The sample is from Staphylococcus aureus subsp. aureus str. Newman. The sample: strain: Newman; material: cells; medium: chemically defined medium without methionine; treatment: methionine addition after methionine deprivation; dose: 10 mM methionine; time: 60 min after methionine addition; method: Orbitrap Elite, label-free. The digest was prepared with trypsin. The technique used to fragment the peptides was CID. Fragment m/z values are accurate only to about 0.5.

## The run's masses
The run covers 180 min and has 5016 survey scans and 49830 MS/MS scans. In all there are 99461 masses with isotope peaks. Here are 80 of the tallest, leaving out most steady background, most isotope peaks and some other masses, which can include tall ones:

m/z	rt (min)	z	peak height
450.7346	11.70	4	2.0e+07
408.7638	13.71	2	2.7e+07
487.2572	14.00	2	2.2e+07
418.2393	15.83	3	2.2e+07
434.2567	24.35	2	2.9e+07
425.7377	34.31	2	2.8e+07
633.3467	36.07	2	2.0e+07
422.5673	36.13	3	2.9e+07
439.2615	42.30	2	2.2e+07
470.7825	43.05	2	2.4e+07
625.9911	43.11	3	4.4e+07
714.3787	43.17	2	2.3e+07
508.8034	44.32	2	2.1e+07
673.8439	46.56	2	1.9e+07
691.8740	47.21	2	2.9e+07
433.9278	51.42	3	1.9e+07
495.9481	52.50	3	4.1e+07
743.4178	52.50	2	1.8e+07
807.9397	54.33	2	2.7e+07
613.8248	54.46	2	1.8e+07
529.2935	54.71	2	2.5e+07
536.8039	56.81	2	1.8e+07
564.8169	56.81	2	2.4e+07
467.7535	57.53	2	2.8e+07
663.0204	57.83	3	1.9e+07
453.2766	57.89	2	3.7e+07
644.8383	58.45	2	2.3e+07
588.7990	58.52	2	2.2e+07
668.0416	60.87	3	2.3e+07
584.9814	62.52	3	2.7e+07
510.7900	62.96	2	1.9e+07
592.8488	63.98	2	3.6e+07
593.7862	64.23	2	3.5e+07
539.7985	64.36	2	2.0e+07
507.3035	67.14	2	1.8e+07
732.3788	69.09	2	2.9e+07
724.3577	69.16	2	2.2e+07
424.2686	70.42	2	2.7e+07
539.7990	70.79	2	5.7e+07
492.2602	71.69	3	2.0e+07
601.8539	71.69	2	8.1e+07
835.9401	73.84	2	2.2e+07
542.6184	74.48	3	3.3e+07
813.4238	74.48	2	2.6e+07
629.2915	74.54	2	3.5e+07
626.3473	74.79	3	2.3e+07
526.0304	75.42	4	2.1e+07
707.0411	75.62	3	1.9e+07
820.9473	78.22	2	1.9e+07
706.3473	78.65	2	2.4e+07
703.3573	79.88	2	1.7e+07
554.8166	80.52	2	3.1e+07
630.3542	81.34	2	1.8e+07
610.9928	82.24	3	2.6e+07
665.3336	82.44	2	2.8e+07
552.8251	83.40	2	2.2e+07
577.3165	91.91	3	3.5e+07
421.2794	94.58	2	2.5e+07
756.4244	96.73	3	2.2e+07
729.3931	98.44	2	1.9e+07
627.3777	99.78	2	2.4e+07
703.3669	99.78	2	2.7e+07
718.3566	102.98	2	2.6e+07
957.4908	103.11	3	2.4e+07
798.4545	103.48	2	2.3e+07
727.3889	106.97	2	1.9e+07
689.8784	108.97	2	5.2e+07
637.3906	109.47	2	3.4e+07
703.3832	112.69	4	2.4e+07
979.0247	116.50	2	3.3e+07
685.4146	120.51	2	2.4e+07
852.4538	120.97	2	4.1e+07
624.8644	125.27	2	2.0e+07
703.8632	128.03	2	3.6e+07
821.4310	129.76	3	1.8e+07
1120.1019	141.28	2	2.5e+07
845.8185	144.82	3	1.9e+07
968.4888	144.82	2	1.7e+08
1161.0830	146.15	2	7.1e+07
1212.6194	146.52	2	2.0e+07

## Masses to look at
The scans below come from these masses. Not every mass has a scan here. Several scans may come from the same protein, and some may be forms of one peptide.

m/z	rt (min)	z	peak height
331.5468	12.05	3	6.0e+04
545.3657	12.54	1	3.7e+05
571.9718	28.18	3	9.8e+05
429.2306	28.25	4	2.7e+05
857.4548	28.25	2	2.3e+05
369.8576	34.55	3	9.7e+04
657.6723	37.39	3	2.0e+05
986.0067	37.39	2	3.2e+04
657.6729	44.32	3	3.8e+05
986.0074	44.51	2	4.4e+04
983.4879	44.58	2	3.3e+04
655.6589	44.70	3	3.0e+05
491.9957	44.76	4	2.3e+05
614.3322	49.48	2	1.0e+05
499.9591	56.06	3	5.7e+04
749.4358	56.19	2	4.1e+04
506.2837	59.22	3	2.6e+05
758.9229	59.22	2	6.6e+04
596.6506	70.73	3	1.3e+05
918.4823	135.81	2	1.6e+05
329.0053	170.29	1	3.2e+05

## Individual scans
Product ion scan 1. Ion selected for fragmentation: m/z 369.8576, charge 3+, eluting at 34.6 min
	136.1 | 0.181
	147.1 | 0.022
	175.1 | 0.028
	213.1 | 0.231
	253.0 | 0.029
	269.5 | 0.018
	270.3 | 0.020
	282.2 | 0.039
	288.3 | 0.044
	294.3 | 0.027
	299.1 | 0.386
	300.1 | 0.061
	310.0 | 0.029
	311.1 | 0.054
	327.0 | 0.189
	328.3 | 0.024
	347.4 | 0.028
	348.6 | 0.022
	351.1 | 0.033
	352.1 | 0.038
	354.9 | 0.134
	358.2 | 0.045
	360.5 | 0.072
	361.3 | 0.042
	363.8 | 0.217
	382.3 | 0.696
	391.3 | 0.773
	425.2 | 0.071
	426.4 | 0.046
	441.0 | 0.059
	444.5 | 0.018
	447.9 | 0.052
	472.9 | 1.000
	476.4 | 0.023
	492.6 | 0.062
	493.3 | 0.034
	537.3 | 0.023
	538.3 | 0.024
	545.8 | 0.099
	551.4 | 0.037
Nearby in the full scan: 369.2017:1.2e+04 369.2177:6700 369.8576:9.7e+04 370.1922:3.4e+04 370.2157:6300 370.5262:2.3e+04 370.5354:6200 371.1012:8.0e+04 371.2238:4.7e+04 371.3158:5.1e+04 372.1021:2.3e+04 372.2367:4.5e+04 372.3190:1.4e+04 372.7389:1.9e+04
Peak assignments: 175.1 y1, 288.3 y2, 425.2 y3, 213.1 y3++, 538.3 y4, 391.3 y6++, 472.9 y7++, 382.3 y6-H2O++, 299.1 a2, 327.0 b2 or y5++, 363.8 precursor-H2O+++, 136.1 imm Y
Plausible peptides: {"YYENIHIR": "99%"}

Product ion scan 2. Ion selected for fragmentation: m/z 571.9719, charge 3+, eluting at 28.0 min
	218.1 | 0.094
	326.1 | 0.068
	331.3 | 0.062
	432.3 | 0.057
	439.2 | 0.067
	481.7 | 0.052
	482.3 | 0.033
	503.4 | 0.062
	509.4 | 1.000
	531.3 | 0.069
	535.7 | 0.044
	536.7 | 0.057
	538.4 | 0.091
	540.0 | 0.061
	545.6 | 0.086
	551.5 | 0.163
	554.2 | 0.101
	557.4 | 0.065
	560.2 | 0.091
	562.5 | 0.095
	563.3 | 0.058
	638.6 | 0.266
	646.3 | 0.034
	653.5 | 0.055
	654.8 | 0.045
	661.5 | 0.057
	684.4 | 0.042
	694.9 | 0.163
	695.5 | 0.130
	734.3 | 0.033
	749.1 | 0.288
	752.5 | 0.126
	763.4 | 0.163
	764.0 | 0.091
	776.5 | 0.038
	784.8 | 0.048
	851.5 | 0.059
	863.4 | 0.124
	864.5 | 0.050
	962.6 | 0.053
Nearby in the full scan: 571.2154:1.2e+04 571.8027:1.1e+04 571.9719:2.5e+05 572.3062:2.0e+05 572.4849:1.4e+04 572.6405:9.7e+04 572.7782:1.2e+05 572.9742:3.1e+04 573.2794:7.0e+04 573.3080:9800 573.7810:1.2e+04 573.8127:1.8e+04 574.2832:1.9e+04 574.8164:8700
Peak assignments: 218.1 y2, 661.5 y6, 331.3 y6++, 776.5 y7, 863.4 y8, 432.3 y8++, 962.6 y9, 481.7 y9++, 531.3 y10++, 638.6 y12++, 694.9 y13++, 763.4 y14++, 509.4 y14+++, 538.4 y15+++, 326.1 b3, 439.2 b4, 653.5 b6, 752.5 b7, 851.5 b8, 684.4 b13++, 749.1 b14++, 734.3 b7-H2O, 864.5 y8 M+1
Plausible peptides: {"TSHITIVVSDGKEEAK": "99%"}

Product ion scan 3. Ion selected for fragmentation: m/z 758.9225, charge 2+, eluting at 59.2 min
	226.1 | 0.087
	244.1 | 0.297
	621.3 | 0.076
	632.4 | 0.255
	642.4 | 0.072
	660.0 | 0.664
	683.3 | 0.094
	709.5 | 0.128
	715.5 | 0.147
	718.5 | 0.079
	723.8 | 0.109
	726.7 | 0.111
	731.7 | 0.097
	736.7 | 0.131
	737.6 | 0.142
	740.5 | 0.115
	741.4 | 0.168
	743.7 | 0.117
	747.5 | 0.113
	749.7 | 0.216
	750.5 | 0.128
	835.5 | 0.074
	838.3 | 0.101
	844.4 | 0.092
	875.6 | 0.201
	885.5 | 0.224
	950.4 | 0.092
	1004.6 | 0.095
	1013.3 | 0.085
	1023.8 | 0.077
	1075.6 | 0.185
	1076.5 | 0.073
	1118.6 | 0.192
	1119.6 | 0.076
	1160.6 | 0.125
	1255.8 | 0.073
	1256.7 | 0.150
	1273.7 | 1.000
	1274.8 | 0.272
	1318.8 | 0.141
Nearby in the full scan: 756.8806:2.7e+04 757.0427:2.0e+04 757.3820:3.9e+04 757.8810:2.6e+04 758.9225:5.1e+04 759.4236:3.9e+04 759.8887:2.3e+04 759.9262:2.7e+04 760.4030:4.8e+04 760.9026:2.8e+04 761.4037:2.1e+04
Peak assignments: 244.1 y2, 632.4 y5, 747.5 y6, 875.6 y7, 1004.6 y8, 1118.6 y9, 1318.8 y11, 660.0 y11++, 709.5 y12++, 642.4 b6, 885.5 b8, 1160.6 b10, 1273.7 b11, 1255.8 b11-H2O, 1256.7 b11-NH3, 1119.6 y9 M+1, 1274.8 b11 M+1
Plausible peptides: {"VVSLNEKDQFIPK": "99%"}

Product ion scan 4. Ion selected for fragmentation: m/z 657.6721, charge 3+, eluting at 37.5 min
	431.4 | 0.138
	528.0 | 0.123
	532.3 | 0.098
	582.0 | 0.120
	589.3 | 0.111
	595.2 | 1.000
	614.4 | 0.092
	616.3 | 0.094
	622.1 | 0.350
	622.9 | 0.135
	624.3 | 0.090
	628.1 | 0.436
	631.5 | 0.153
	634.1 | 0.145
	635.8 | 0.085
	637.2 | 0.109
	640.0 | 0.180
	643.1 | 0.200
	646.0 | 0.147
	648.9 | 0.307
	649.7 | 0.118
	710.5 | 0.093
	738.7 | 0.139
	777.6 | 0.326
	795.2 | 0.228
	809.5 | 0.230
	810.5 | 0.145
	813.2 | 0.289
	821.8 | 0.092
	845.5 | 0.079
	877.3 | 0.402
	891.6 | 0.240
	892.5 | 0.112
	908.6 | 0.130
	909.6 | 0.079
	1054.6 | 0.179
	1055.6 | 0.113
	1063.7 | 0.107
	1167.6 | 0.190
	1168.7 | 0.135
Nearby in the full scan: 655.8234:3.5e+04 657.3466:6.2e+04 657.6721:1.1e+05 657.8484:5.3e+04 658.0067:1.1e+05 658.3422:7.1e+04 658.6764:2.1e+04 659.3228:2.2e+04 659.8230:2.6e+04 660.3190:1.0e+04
Peak assignments: 431.4 y8++, 1063.7 y10, 532.3 y10++, 582.0 y11++, 631.5 y12++, 738.7 y14++, 795.2 y15++, 710.5 b6, 809.5 b7, 908.6 b8, 1167.6 b11, 777.6 b14++, 813.2 b15++, 877.3 b16++, 628.1 b17+++, 810.5 b7 M+1, 909.6 b8 M+1, 1168.7 b11 M+1
Plausible peptides: {"(+57.02)-TSHITIVVSDGKEEAKEA": "55%", "TSH(+57.02)ITIVVSDGKEEAKEA": "35%"}

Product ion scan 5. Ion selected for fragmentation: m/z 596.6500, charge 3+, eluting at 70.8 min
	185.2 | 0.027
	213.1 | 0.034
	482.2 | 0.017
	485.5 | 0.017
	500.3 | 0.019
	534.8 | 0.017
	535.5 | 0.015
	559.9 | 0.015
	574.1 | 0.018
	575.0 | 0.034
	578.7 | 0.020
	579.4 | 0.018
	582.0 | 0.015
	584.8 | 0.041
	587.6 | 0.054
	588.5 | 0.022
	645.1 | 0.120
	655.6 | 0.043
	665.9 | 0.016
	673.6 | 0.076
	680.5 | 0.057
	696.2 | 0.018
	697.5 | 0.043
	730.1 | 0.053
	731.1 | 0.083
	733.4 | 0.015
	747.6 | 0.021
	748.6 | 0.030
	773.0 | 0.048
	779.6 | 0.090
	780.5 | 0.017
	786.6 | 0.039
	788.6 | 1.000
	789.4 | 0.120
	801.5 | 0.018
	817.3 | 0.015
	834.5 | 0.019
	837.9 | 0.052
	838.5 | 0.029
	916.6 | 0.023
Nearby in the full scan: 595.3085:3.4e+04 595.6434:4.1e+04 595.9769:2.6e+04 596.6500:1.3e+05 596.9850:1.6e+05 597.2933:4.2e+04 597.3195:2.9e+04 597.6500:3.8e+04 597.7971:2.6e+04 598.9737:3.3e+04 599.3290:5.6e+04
Peak assignments: 645.1 y11++, 680.5 y12++, 731.1 y13++, 788.6 y14++, 837.9 y15++, 213.1 b2, 779.6 y14-H2O++, 185.2 a2
Plausible peptides: {"LVDTAGIRETEDIVEK": "90%"}

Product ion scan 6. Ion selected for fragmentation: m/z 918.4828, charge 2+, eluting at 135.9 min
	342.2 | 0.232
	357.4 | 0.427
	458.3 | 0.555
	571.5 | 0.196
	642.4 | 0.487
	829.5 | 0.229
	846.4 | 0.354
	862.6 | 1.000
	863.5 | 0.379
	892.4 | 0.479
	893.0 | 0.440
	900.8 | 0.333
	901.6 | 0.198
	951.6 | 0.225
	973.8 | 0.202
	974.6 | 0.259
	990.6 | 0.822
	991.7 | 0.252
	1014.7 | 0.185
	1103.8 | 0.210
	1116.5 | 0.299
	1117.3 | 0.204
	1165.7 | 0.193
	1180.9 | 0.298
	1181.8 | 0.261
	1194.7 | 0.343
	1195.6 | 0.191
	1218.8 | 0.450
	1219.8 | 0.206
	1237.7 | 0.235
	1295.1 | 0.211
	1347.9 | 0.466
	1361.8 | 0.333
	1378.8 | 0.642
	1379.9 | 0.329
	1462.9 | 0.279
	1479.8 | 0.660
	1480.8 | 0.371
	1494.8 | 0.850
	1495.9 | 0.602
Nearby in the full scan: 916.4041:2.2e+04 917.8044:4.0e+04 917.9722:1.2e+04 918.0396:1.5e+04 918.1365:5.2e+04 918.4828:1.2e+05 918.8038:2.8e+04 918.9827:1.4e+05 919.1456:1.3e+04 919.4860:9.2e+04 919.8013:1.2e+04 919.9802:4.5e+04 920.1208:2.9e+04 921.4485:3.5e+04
Peak assignments: 357.4 y3, 458.3 y4, 571.5 y5, 642.4 y6, 862.6 y8, 990.6 y9, 1103.8 y10, 1218.8 y11, 1347.9 y12, 1494.8 y13, 342.2 b3, 846.4 b7, 974.6 b8, 1194.7 b10, 1378.8 b12, 1479.8 b13, 829.5 b7-NH3, 1014.7 b9-NH3, 1462.9 b13-NH3, 1237.7 a11, 863.5 y8 M+1, 991.7 y9 M+1, 1195.6 b10 M+1, 1219.8 y11 M+1, 1379.9 b12 M+1, 1480.8 b13 M+1, 1495.9 y13 M+1
Plausible peptides: {"NNIFEDIQGYALTPLK": "99%"}

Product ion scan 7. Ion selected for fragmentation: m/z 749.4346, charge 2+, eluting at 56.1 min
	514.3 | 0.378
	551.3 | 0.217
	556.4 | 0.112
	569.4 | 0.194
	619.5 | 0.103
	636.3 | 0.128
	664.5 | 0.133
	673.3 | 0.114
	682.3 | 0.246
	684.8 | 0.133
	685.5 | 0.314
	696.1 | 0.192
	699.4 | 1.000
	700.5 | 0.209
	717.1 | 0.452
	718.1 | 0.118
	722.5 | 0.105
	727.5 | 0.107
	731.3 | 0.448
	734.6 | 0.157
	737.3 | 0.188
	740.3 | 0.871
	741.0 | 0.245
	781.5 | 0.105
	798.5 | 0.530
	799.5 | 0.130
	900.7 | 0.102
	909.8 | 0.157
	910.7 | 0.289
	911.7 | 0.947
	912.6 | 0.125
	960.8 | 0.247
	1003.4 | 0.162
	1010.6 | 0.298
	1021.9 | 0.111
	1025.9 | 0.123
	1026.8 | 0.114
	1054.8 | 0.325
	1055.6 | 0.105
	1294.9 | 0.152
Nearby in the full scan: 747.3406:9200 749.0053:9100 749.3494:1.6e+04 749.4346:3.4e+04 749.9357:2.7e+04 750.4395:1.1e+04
Peak assignments: 514.3 y5, 699.4 y7, 798.5 y8, 911.7 y9, 1010.6 y10, 556.4 y11++, 1294.9 b13, 569.4 b6-H2O, 781.5 b8-H2O or y8-NH3, 740.3 precursor-H2O++, 912.6 y9 M+1
Plausible peptides: {"EGLSTVIVGKPNVGK": "99%"}

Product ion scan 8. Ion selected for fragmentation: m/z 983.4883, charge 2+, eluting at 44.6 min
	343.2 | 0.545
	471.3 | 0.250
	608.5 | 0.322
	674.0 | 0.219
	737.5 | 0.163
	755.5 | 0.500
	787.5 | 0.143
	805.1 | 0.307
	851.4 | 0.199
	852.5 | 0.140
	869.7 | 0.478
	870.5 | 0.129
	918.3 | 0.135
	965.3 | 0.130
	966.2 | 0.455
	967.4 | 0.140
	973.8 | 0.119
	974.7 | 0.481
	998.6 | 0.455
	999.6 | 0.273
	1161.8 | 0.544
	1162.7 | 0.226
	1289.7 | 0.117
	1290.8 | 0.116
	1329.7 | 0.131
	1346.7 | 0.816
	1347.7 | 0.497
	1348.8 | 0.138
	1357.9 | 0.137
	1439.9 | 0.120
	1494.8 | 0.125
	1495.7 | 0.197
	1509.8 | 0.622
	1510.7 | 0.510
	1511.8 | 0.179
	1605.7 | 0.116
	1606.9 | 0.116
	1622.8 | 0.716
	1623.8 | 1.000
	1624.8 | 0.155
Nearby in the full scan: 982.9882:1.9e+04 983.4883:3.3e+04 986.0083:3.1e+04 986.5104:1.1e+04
Peak assignments: 343.2 y3, 471.3 y4, 608.5 y5, 737.5 y6, 851.4 y7, 998.6 y8, 1161.8 y9, 1289.7 y10, 1346.7 y11, 674.0 y11++, 1509.8 y12, 755.5 y12++, 805.1 y13++, 869.7 y14++, 1494.8 b12, 1622.8 b13, 1329.7 y11-NH3, 787.5 b7-NH3, 1605.7 b13-NH3, 973.8 precursor-H2O++, 852.5 y7 M+1, 999.6 y8 M+1, 1162.7 y9 M+1, 1290.8 y10 M+1, 1347.7 y11 M+1, 1510.7 y12 M+1, 1606.9 b13-NH3 M+1
Plausible peptides: {"INEVYGQYFNEHKPAR at M+1": "99%"}

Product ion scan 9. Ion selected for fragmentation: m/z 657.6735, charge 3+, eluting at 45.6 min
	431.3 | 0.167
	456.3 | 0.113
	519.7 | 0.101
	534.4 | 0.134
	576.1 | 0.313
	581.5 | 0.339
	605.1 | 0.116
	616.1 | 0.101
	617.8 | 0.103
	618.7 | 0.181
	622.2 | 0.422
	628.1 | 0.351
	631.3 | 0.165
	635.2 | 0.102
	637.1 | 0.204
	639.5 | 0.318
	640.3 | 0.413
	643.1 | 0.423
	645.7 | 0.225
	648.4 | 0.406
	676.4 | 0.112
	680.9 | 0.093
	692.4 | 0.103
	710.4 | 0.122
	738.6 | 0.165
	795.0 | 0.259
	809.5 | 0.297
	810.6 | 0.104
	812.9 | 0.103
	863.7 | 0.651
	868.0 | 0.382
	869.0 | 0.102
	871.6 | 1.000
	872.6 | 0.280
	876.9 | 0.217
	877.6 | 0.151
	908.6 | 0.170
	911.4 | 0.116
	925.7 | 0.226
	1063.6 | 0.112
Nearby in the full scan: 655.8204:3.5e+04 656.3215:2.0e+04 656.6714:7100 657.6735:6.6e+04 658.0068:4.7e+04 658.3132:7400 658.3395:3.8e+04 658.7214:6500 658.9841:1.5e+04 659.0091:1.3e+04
Peak assignments: 676.4 y6, 431.3 y8++, 1063.6 y10, 581.5 y11++, 631.3 y12++, 738.6 y14++, 795.0 y15++, 863.7 y16++, 576.1 y16+++, 605.1 y17+++, 710.4 b6, 809.5 b7, 908.6 b8, 648.4 b12++, 812.9 b15++, 876.9 b16++, 628.1 b17+++, 692.4 b6-H2O, 639.5 b12-H2O++, 868.0 b16-H2O++, 810.6 b7 M+1
Plausible peptides: {"(+57.02)-TSHITIVVSDGKEEAKEA": "35%", "TSH(+57.02)ITIVVSDGKEEAKEA": "25%", "anything else": "40%"}

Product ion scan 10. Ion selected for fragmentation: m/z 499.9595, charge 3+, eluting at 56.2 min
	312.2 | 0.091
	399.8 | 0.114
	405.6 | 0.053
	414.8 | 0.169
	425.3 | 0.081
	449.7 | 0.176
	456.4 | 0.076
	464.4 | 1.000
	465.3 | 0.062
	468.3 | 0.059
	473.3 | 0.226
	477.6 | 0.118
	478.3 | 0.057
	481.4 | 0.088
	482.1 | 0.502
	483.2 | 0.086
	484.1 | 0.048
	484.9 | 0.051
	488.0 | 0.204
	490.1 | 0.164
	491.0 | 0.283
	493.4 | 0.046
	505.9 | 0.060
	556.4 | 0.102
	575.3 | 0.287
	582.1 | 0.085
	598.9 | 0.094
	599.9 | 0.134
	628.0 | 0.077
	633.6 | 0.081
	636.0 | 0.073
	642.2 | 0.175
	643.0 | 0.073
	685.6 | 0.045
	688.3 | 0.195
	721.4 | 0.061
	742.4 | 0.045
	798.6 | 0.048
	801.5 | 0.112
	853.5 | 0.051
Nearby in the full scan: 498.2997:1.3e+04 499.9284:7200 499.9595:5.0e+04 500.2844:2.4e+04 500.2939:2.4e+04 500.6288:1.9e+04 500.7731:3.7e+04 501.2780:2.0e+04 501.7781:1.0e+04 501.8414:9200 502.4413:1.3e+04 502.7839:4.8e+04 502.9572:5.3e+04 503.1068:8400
Peak assignments: 642.2 y6, 798.6 y8, 399.8 y8++, 456.4 y9++, 505.9 y10++, 556.4 y11++, 599.9 y12++, 643.0 y6 M+1
Plausible peptides: {"EGLSTVIVGKPNVGK": "90%"}

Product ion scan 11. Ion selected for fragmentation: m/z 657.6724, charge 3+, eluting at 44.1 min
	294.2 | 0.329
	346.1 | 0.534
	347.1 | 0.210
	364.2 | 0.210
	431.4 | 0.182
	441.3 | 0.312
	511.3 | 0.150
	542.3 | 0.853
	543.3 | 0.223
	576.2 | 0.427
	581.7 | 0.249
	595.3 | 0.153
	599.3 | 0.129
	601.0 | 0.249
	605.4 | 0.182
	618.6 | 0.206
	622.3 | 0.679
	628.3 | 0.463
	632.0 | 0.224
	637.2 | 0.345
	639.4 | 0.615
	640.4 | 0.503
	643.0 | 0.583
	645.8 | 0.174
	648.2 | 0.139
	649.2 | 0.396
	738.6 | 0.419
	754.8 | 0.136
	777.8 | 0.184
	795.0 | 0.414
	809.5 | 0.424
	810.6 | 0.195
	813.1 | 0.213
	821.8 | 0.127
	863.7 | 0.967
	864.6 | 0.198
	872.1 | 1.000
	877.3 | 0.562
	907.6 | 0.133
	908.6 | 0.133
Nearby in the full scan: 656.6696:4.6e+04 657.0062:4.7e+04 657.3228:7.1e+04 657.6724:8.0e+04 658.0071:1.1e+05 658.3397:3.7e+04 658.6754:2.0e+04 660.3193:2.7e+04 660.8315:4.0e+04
Peak assignments: 431.4 y8++, 581.7 y11++, 738.6 y14++, 795.0 y15++, 863.7 y16++, 576.2 y16+++, 605.4 y17+++, 809.5 b7, 908.6 b8, 648.2 b12++, 777.8 b14++, 813.1 b15++, 542.3 b15+++, 877.3 b16++, 628.3 b17+++, 810.6 b7 M+1
Plausible peptides: {"(+57.02)-TSHITIVVSDGKEEAKEA": "40%", "TSH(+57.02)ITIVVSDGKEEAKEA": "20%", "anything else": "40%"}

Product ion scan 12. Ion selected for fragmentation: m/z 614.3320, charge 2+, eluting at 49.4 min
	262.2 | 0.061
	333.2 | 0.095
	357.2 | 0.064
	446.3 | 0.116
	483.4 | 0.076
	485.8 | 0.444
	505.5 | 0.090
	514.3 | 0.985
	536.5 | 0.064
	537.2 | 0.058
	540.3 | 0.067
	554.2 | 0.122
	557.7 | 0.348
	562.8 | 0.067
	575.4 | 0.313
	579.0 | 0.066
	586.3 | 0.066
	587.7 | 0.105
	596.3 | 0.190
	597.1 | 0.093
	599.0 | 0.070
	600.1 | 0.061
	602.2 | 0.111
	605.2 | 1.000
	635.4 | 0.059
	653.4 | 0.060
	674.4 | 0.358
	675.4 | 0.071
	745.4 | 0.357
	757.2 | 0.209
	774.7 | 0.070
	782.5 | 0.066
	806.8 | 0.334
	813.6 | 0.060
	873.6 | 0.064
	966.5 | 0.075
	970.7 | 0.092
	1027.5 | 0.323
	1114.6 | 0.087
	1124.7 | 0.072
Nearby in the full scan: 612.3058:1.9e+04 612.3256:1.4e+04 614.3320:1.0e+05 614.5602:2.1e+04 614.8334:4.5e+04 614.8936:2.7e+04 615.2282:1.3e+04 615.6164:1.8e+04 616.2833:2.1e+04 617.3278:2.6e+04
Peak assignments: 262.2 y2, 333.2 y3, 446.3 y4, 575.4 y5, 674.4 y6, 745.4 y7, 873.6 y8, 970.7 y9, 485.8 y9++, 1027.5 y10, 514.3 y10++, 1114.6 y11, 557.7 y11++, 483.4 b5, 554.2 b6, 653.4 b7, 782.5 b8, 966.5 b10, 505.5 y10-H2O++, 536.5 b6-H2O, 635.4 b7-H2O, 605.2 precursor-H2O++, 675.4 y6 M+1
Plausible peptides: {"LSGPQAVEIADK": "99%"}

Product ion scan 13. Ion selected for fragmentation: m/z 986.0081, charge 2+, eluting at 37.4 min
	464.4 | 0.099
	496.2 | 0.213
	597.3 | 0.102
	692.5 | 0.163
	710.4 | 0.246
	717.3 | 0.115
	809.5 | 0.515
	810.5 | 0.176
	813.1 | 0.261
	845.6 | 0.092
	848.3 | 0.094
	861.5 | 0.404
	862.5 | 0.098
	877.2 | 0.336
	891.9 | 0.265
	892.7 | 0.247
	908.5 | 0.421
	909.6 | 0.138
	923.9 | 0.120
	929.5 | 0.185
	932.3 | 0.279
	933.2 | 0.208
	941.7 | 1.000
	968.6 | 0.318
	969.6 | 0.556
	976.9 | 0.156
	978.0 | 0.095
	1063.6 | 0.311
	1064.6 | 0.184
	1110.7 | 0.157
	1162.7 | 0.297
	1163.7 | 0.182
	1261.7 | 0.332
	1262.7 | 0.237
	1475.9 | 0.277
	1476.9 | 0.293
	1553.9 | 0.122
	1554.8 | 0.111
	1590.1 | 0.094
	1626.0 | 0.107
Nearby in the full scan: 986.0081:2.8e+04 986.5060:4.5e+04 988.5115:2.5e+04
Compared with scan 2, this peptide measures about 257.11 Da heavier. Shifted by that mass, divided by the ion's charge: that scan's b13++ to 813.1 (b15++ here), b14++ to 877.2 (b16++ here), y14++ to 891.9 (y16++ here).
Peak assignments: 861.5 y8, 1063.6 y10, 1162.7 y11, 1261.7 y12, 1475.9 y14, 891.9 y16++, 496.2 b4, 597.3 b5, 710.4 b6, 809.5 b7, 908.5 b8, 1110.7 b10, 1553.9 b14, 813.1 b15++, 877.2 b16++, 941.7 b17++, 692.5 b6-H2O, 976.9 precursor-H2O++, 810.5 b7 M+1, 862.5 y8 M+1, 909.6 b8 M+1, 1064.6 y10 M+1, 1163.7 y11 M+1, 1262.7 y12 M+1, 1476.9 y14 M+1, 1554.8 b14 M+1
Plausible peptides: {"TSH(+57.02)ITIVVSDGKEEAKEA": "55%", "(+57.02)-TSHITIVVSDGKEEAKEA": "20%", "anything else": "25%"}

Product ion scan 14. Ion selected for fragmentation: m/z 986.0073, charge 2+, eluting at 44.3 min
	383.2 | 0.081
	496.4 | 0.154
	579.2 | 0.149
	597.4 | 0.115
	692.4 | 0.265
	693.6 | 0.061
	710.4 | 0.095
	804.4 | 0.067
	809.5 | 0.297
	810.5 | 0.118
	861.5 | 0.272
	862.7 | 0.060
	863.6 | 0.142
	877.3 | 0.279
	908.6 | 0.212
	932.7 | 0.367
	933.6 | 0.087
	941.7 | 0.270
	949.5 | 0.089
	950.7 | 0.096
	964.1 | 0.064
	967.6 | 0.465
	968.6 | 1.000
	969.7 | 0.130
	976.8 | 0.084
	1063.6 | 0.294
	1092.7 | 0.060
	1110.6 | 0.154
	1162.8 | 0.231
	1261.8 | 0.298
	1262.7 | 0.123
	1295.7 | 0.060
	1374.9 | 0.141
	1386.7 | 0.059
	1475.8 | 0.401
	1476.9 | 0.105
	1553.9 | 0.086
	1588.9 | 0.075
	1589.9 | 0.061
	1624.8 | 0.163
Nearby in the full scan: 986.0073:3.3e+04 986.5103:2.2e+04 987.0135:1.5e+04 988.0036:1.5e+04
Peak assignments: 804.4 y7, 861.5 y8, 1063.6 y10, 1162.8 y11, 1261.8 y12, 1374.9 y13, 1475.8 y14, 1588.9 y15, 863.6 y16++, 383.2 b3, 496.4 b4, 597.4 b5, 710.4 b6, 809.5 b7, 908.6 b8, 1110.6 b10, 1295.7 b12, 1553.9 b14, 1624.8 b15, 877.3 b16++, 941.7 b17++, 692.4 b6-H2O, 1092.7 b10-H2O, 932.7 b17-H2O++, 693.6 b6-H2O M+1, 810.5 b7 M+1, 1262.7 y12 M+1, 1476.9 y14 M+1, 1589.9 y15 M+1
Plausible peptides: {"(+57.02)-TSHITIVVSDGKEEAKEA": "60%", "TSH(+57.02)ITIVVSDGKEEAKEA": "5%", "anything else": "35%"}

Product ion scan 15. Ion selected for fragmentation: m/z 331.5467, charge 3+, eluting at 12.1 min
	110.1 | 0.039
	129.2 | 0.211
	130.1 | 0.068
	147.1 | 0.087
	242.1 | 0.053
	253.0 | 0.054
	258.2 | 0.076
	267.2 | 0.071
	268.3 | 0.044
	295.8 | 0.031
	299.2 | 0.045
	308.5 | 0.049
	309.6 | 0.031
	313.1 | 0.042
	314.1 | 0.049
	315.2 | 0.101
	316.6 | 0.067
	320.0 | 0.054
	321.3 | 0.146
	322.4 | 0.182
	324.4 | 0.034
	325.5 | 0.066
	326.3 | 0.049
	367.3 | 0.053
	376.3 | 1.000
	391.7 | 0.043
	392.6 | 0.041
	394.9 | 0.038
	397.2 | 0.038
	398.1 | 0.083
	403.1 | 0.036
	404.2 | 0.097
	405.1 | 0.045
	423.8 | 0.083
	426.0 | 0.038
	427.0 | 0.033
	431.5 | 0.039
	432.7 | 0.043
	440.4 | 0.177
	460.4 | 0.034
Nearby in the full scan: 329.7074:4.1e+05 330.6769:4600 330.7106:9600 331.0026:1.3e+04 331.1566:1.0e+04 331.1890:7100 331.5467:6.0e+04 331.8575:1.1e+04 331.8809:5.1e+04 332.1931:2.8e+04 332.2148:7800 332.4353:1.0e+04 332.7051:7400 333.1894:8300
Peak assignments: 147.1 y1, 129.2 y1-H2O, 423.8 b7++ or y7-H2O++
Plausible peptides: {"KYIRATIK": "90%"}

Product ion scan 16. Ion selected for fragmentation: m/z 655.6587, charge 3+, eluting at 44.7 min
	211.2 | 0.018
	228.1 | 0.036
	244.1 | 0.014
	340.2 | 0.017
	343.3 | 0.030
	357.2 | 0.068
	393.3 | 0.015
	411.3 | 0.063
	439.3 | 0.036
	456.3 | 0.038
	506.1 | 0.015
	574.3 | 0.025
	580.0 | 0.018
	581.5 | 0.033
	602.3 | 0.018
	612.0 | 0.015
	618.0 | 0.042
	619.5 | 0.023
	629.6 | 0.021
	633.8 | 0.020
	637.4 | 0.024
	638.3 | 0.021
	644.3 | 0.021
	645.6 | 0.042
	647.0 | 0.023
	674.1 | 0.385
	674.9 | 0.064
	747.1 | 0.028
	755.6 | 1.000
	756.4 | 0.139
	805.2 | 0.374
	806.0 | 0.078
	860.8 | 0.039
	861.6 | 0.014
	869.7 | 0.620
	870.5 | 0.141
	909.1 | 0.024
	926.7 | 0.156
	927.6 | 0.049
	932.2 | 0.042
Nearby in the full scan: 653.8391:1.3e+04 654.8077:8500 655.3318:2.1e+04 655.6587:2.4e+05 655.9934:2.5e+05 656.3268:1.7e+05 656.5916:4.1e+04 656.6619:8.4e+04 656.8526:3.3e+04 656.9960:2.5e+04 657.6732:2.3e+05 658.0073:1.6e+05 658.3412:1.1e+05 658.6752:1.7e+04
Peak assignments: 343.3 y3, 581.5 y9++, 645.6 y10++, 674.1 y11++, 755.6 y12++, 805.2 y13++, 869.7 y14++, 926.7 y15++, 357.2 b3, 456.3 b4, 619.5 b5, 439.3 b4-NH3
Plausible peptides: {"INEVYGQYFNEHKPAR": "99%"}

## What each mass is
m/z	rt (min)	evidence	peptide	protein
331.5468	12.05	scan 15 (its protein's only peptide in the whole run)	KYIRATIK	AEC family transporter (A0A6A9GNR7) (rests on one peptide)
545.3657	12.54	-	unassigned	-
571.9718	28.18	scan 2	TSHITIVVSDGKEEAK	rplV
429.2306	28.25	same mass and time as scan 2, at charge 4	TSHITIVVSDGKEEAK	rplV
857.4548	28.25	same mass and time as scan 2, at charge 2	TSHITIVVSDGKEEAK	rplV
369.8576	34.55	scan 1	YYENIHIR	Rhamnogalacturonase A/B/Epimerase-like pectate lyase domain-containing protein (A0A0H3KHK9)
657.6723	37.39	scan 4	(+57.02)-TSHITIVVSDGKEEAKEA (site uncertain)	rplV
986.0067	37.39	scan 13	TSH(+57.02)ITIVVSDGKEEAKEA (uncertain)	rplV, if the peptide is right
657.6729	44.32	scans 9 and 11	(+57.02)-TSHITIVVSDGKEEAKEA (only a guess)	rplV, if the peptide is right
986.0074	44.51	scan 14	(+57.02)-TSHITIVVSDGKEEAKEA (uncertain)	rplV, if the peptide is right
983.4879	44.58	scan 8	INEVYGQYFNEHKPAR at M+1	Uncharacterized protein (A0A0H3K748)
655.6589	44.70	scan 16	INEVYGQYFNEHKPAR	Uncharacterized protein (A0A0H3K748)
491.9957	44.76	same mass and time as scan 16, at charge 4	INEVYGQYFNEHKPAR	Uncharacterized protein (A0A0H3K748)
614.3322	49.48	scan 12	LSGPQAVEIADK	mnmE
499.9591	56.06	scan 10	EGLSTVIVGKPNVGK	mnmE
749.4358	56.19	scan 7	EGLSTVIVGKPNVGK	mnmE
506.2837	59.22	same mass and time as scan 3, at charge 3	VVSLNEKDQFIPK	bshC
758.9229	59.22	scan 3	VVSLNEKDQFIPK	bshC
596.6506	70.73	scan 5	LVDTAGIRETEDIVEK	mnmE
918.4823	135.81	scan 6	NNIFEDIQGYALTPLK	Rhamnogalacturonase A/B/Epimerase-like pectate lyase domain-containing protein (A0A0H3KHK9)
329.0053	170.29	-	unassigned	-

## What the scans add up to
- Scans 1 and 6: 2 peptides of Rhamnogalacturonase A/B/Epimerase-like pectate lyase domain-containing protein (NWMN_1855, A0A0H3KHK9). These scans cover residues 224-247 of its 365 residues.
- Scans 2 and 4: 2 peptides of Large ribosomal subunit protein uL22 (rplV, A6QJ87). These scans cover residues 100-117 of its 117 residues. Scans 9, 11, 13 and 14 may belong here too.
- Scans 5, 7, 10 and 12: 3 peptides of tRNA modification GTPase MnmE (mnmE, A6QKK2). These scans cover residues 23-34, 220-234 and 273-288 of its 459 residues.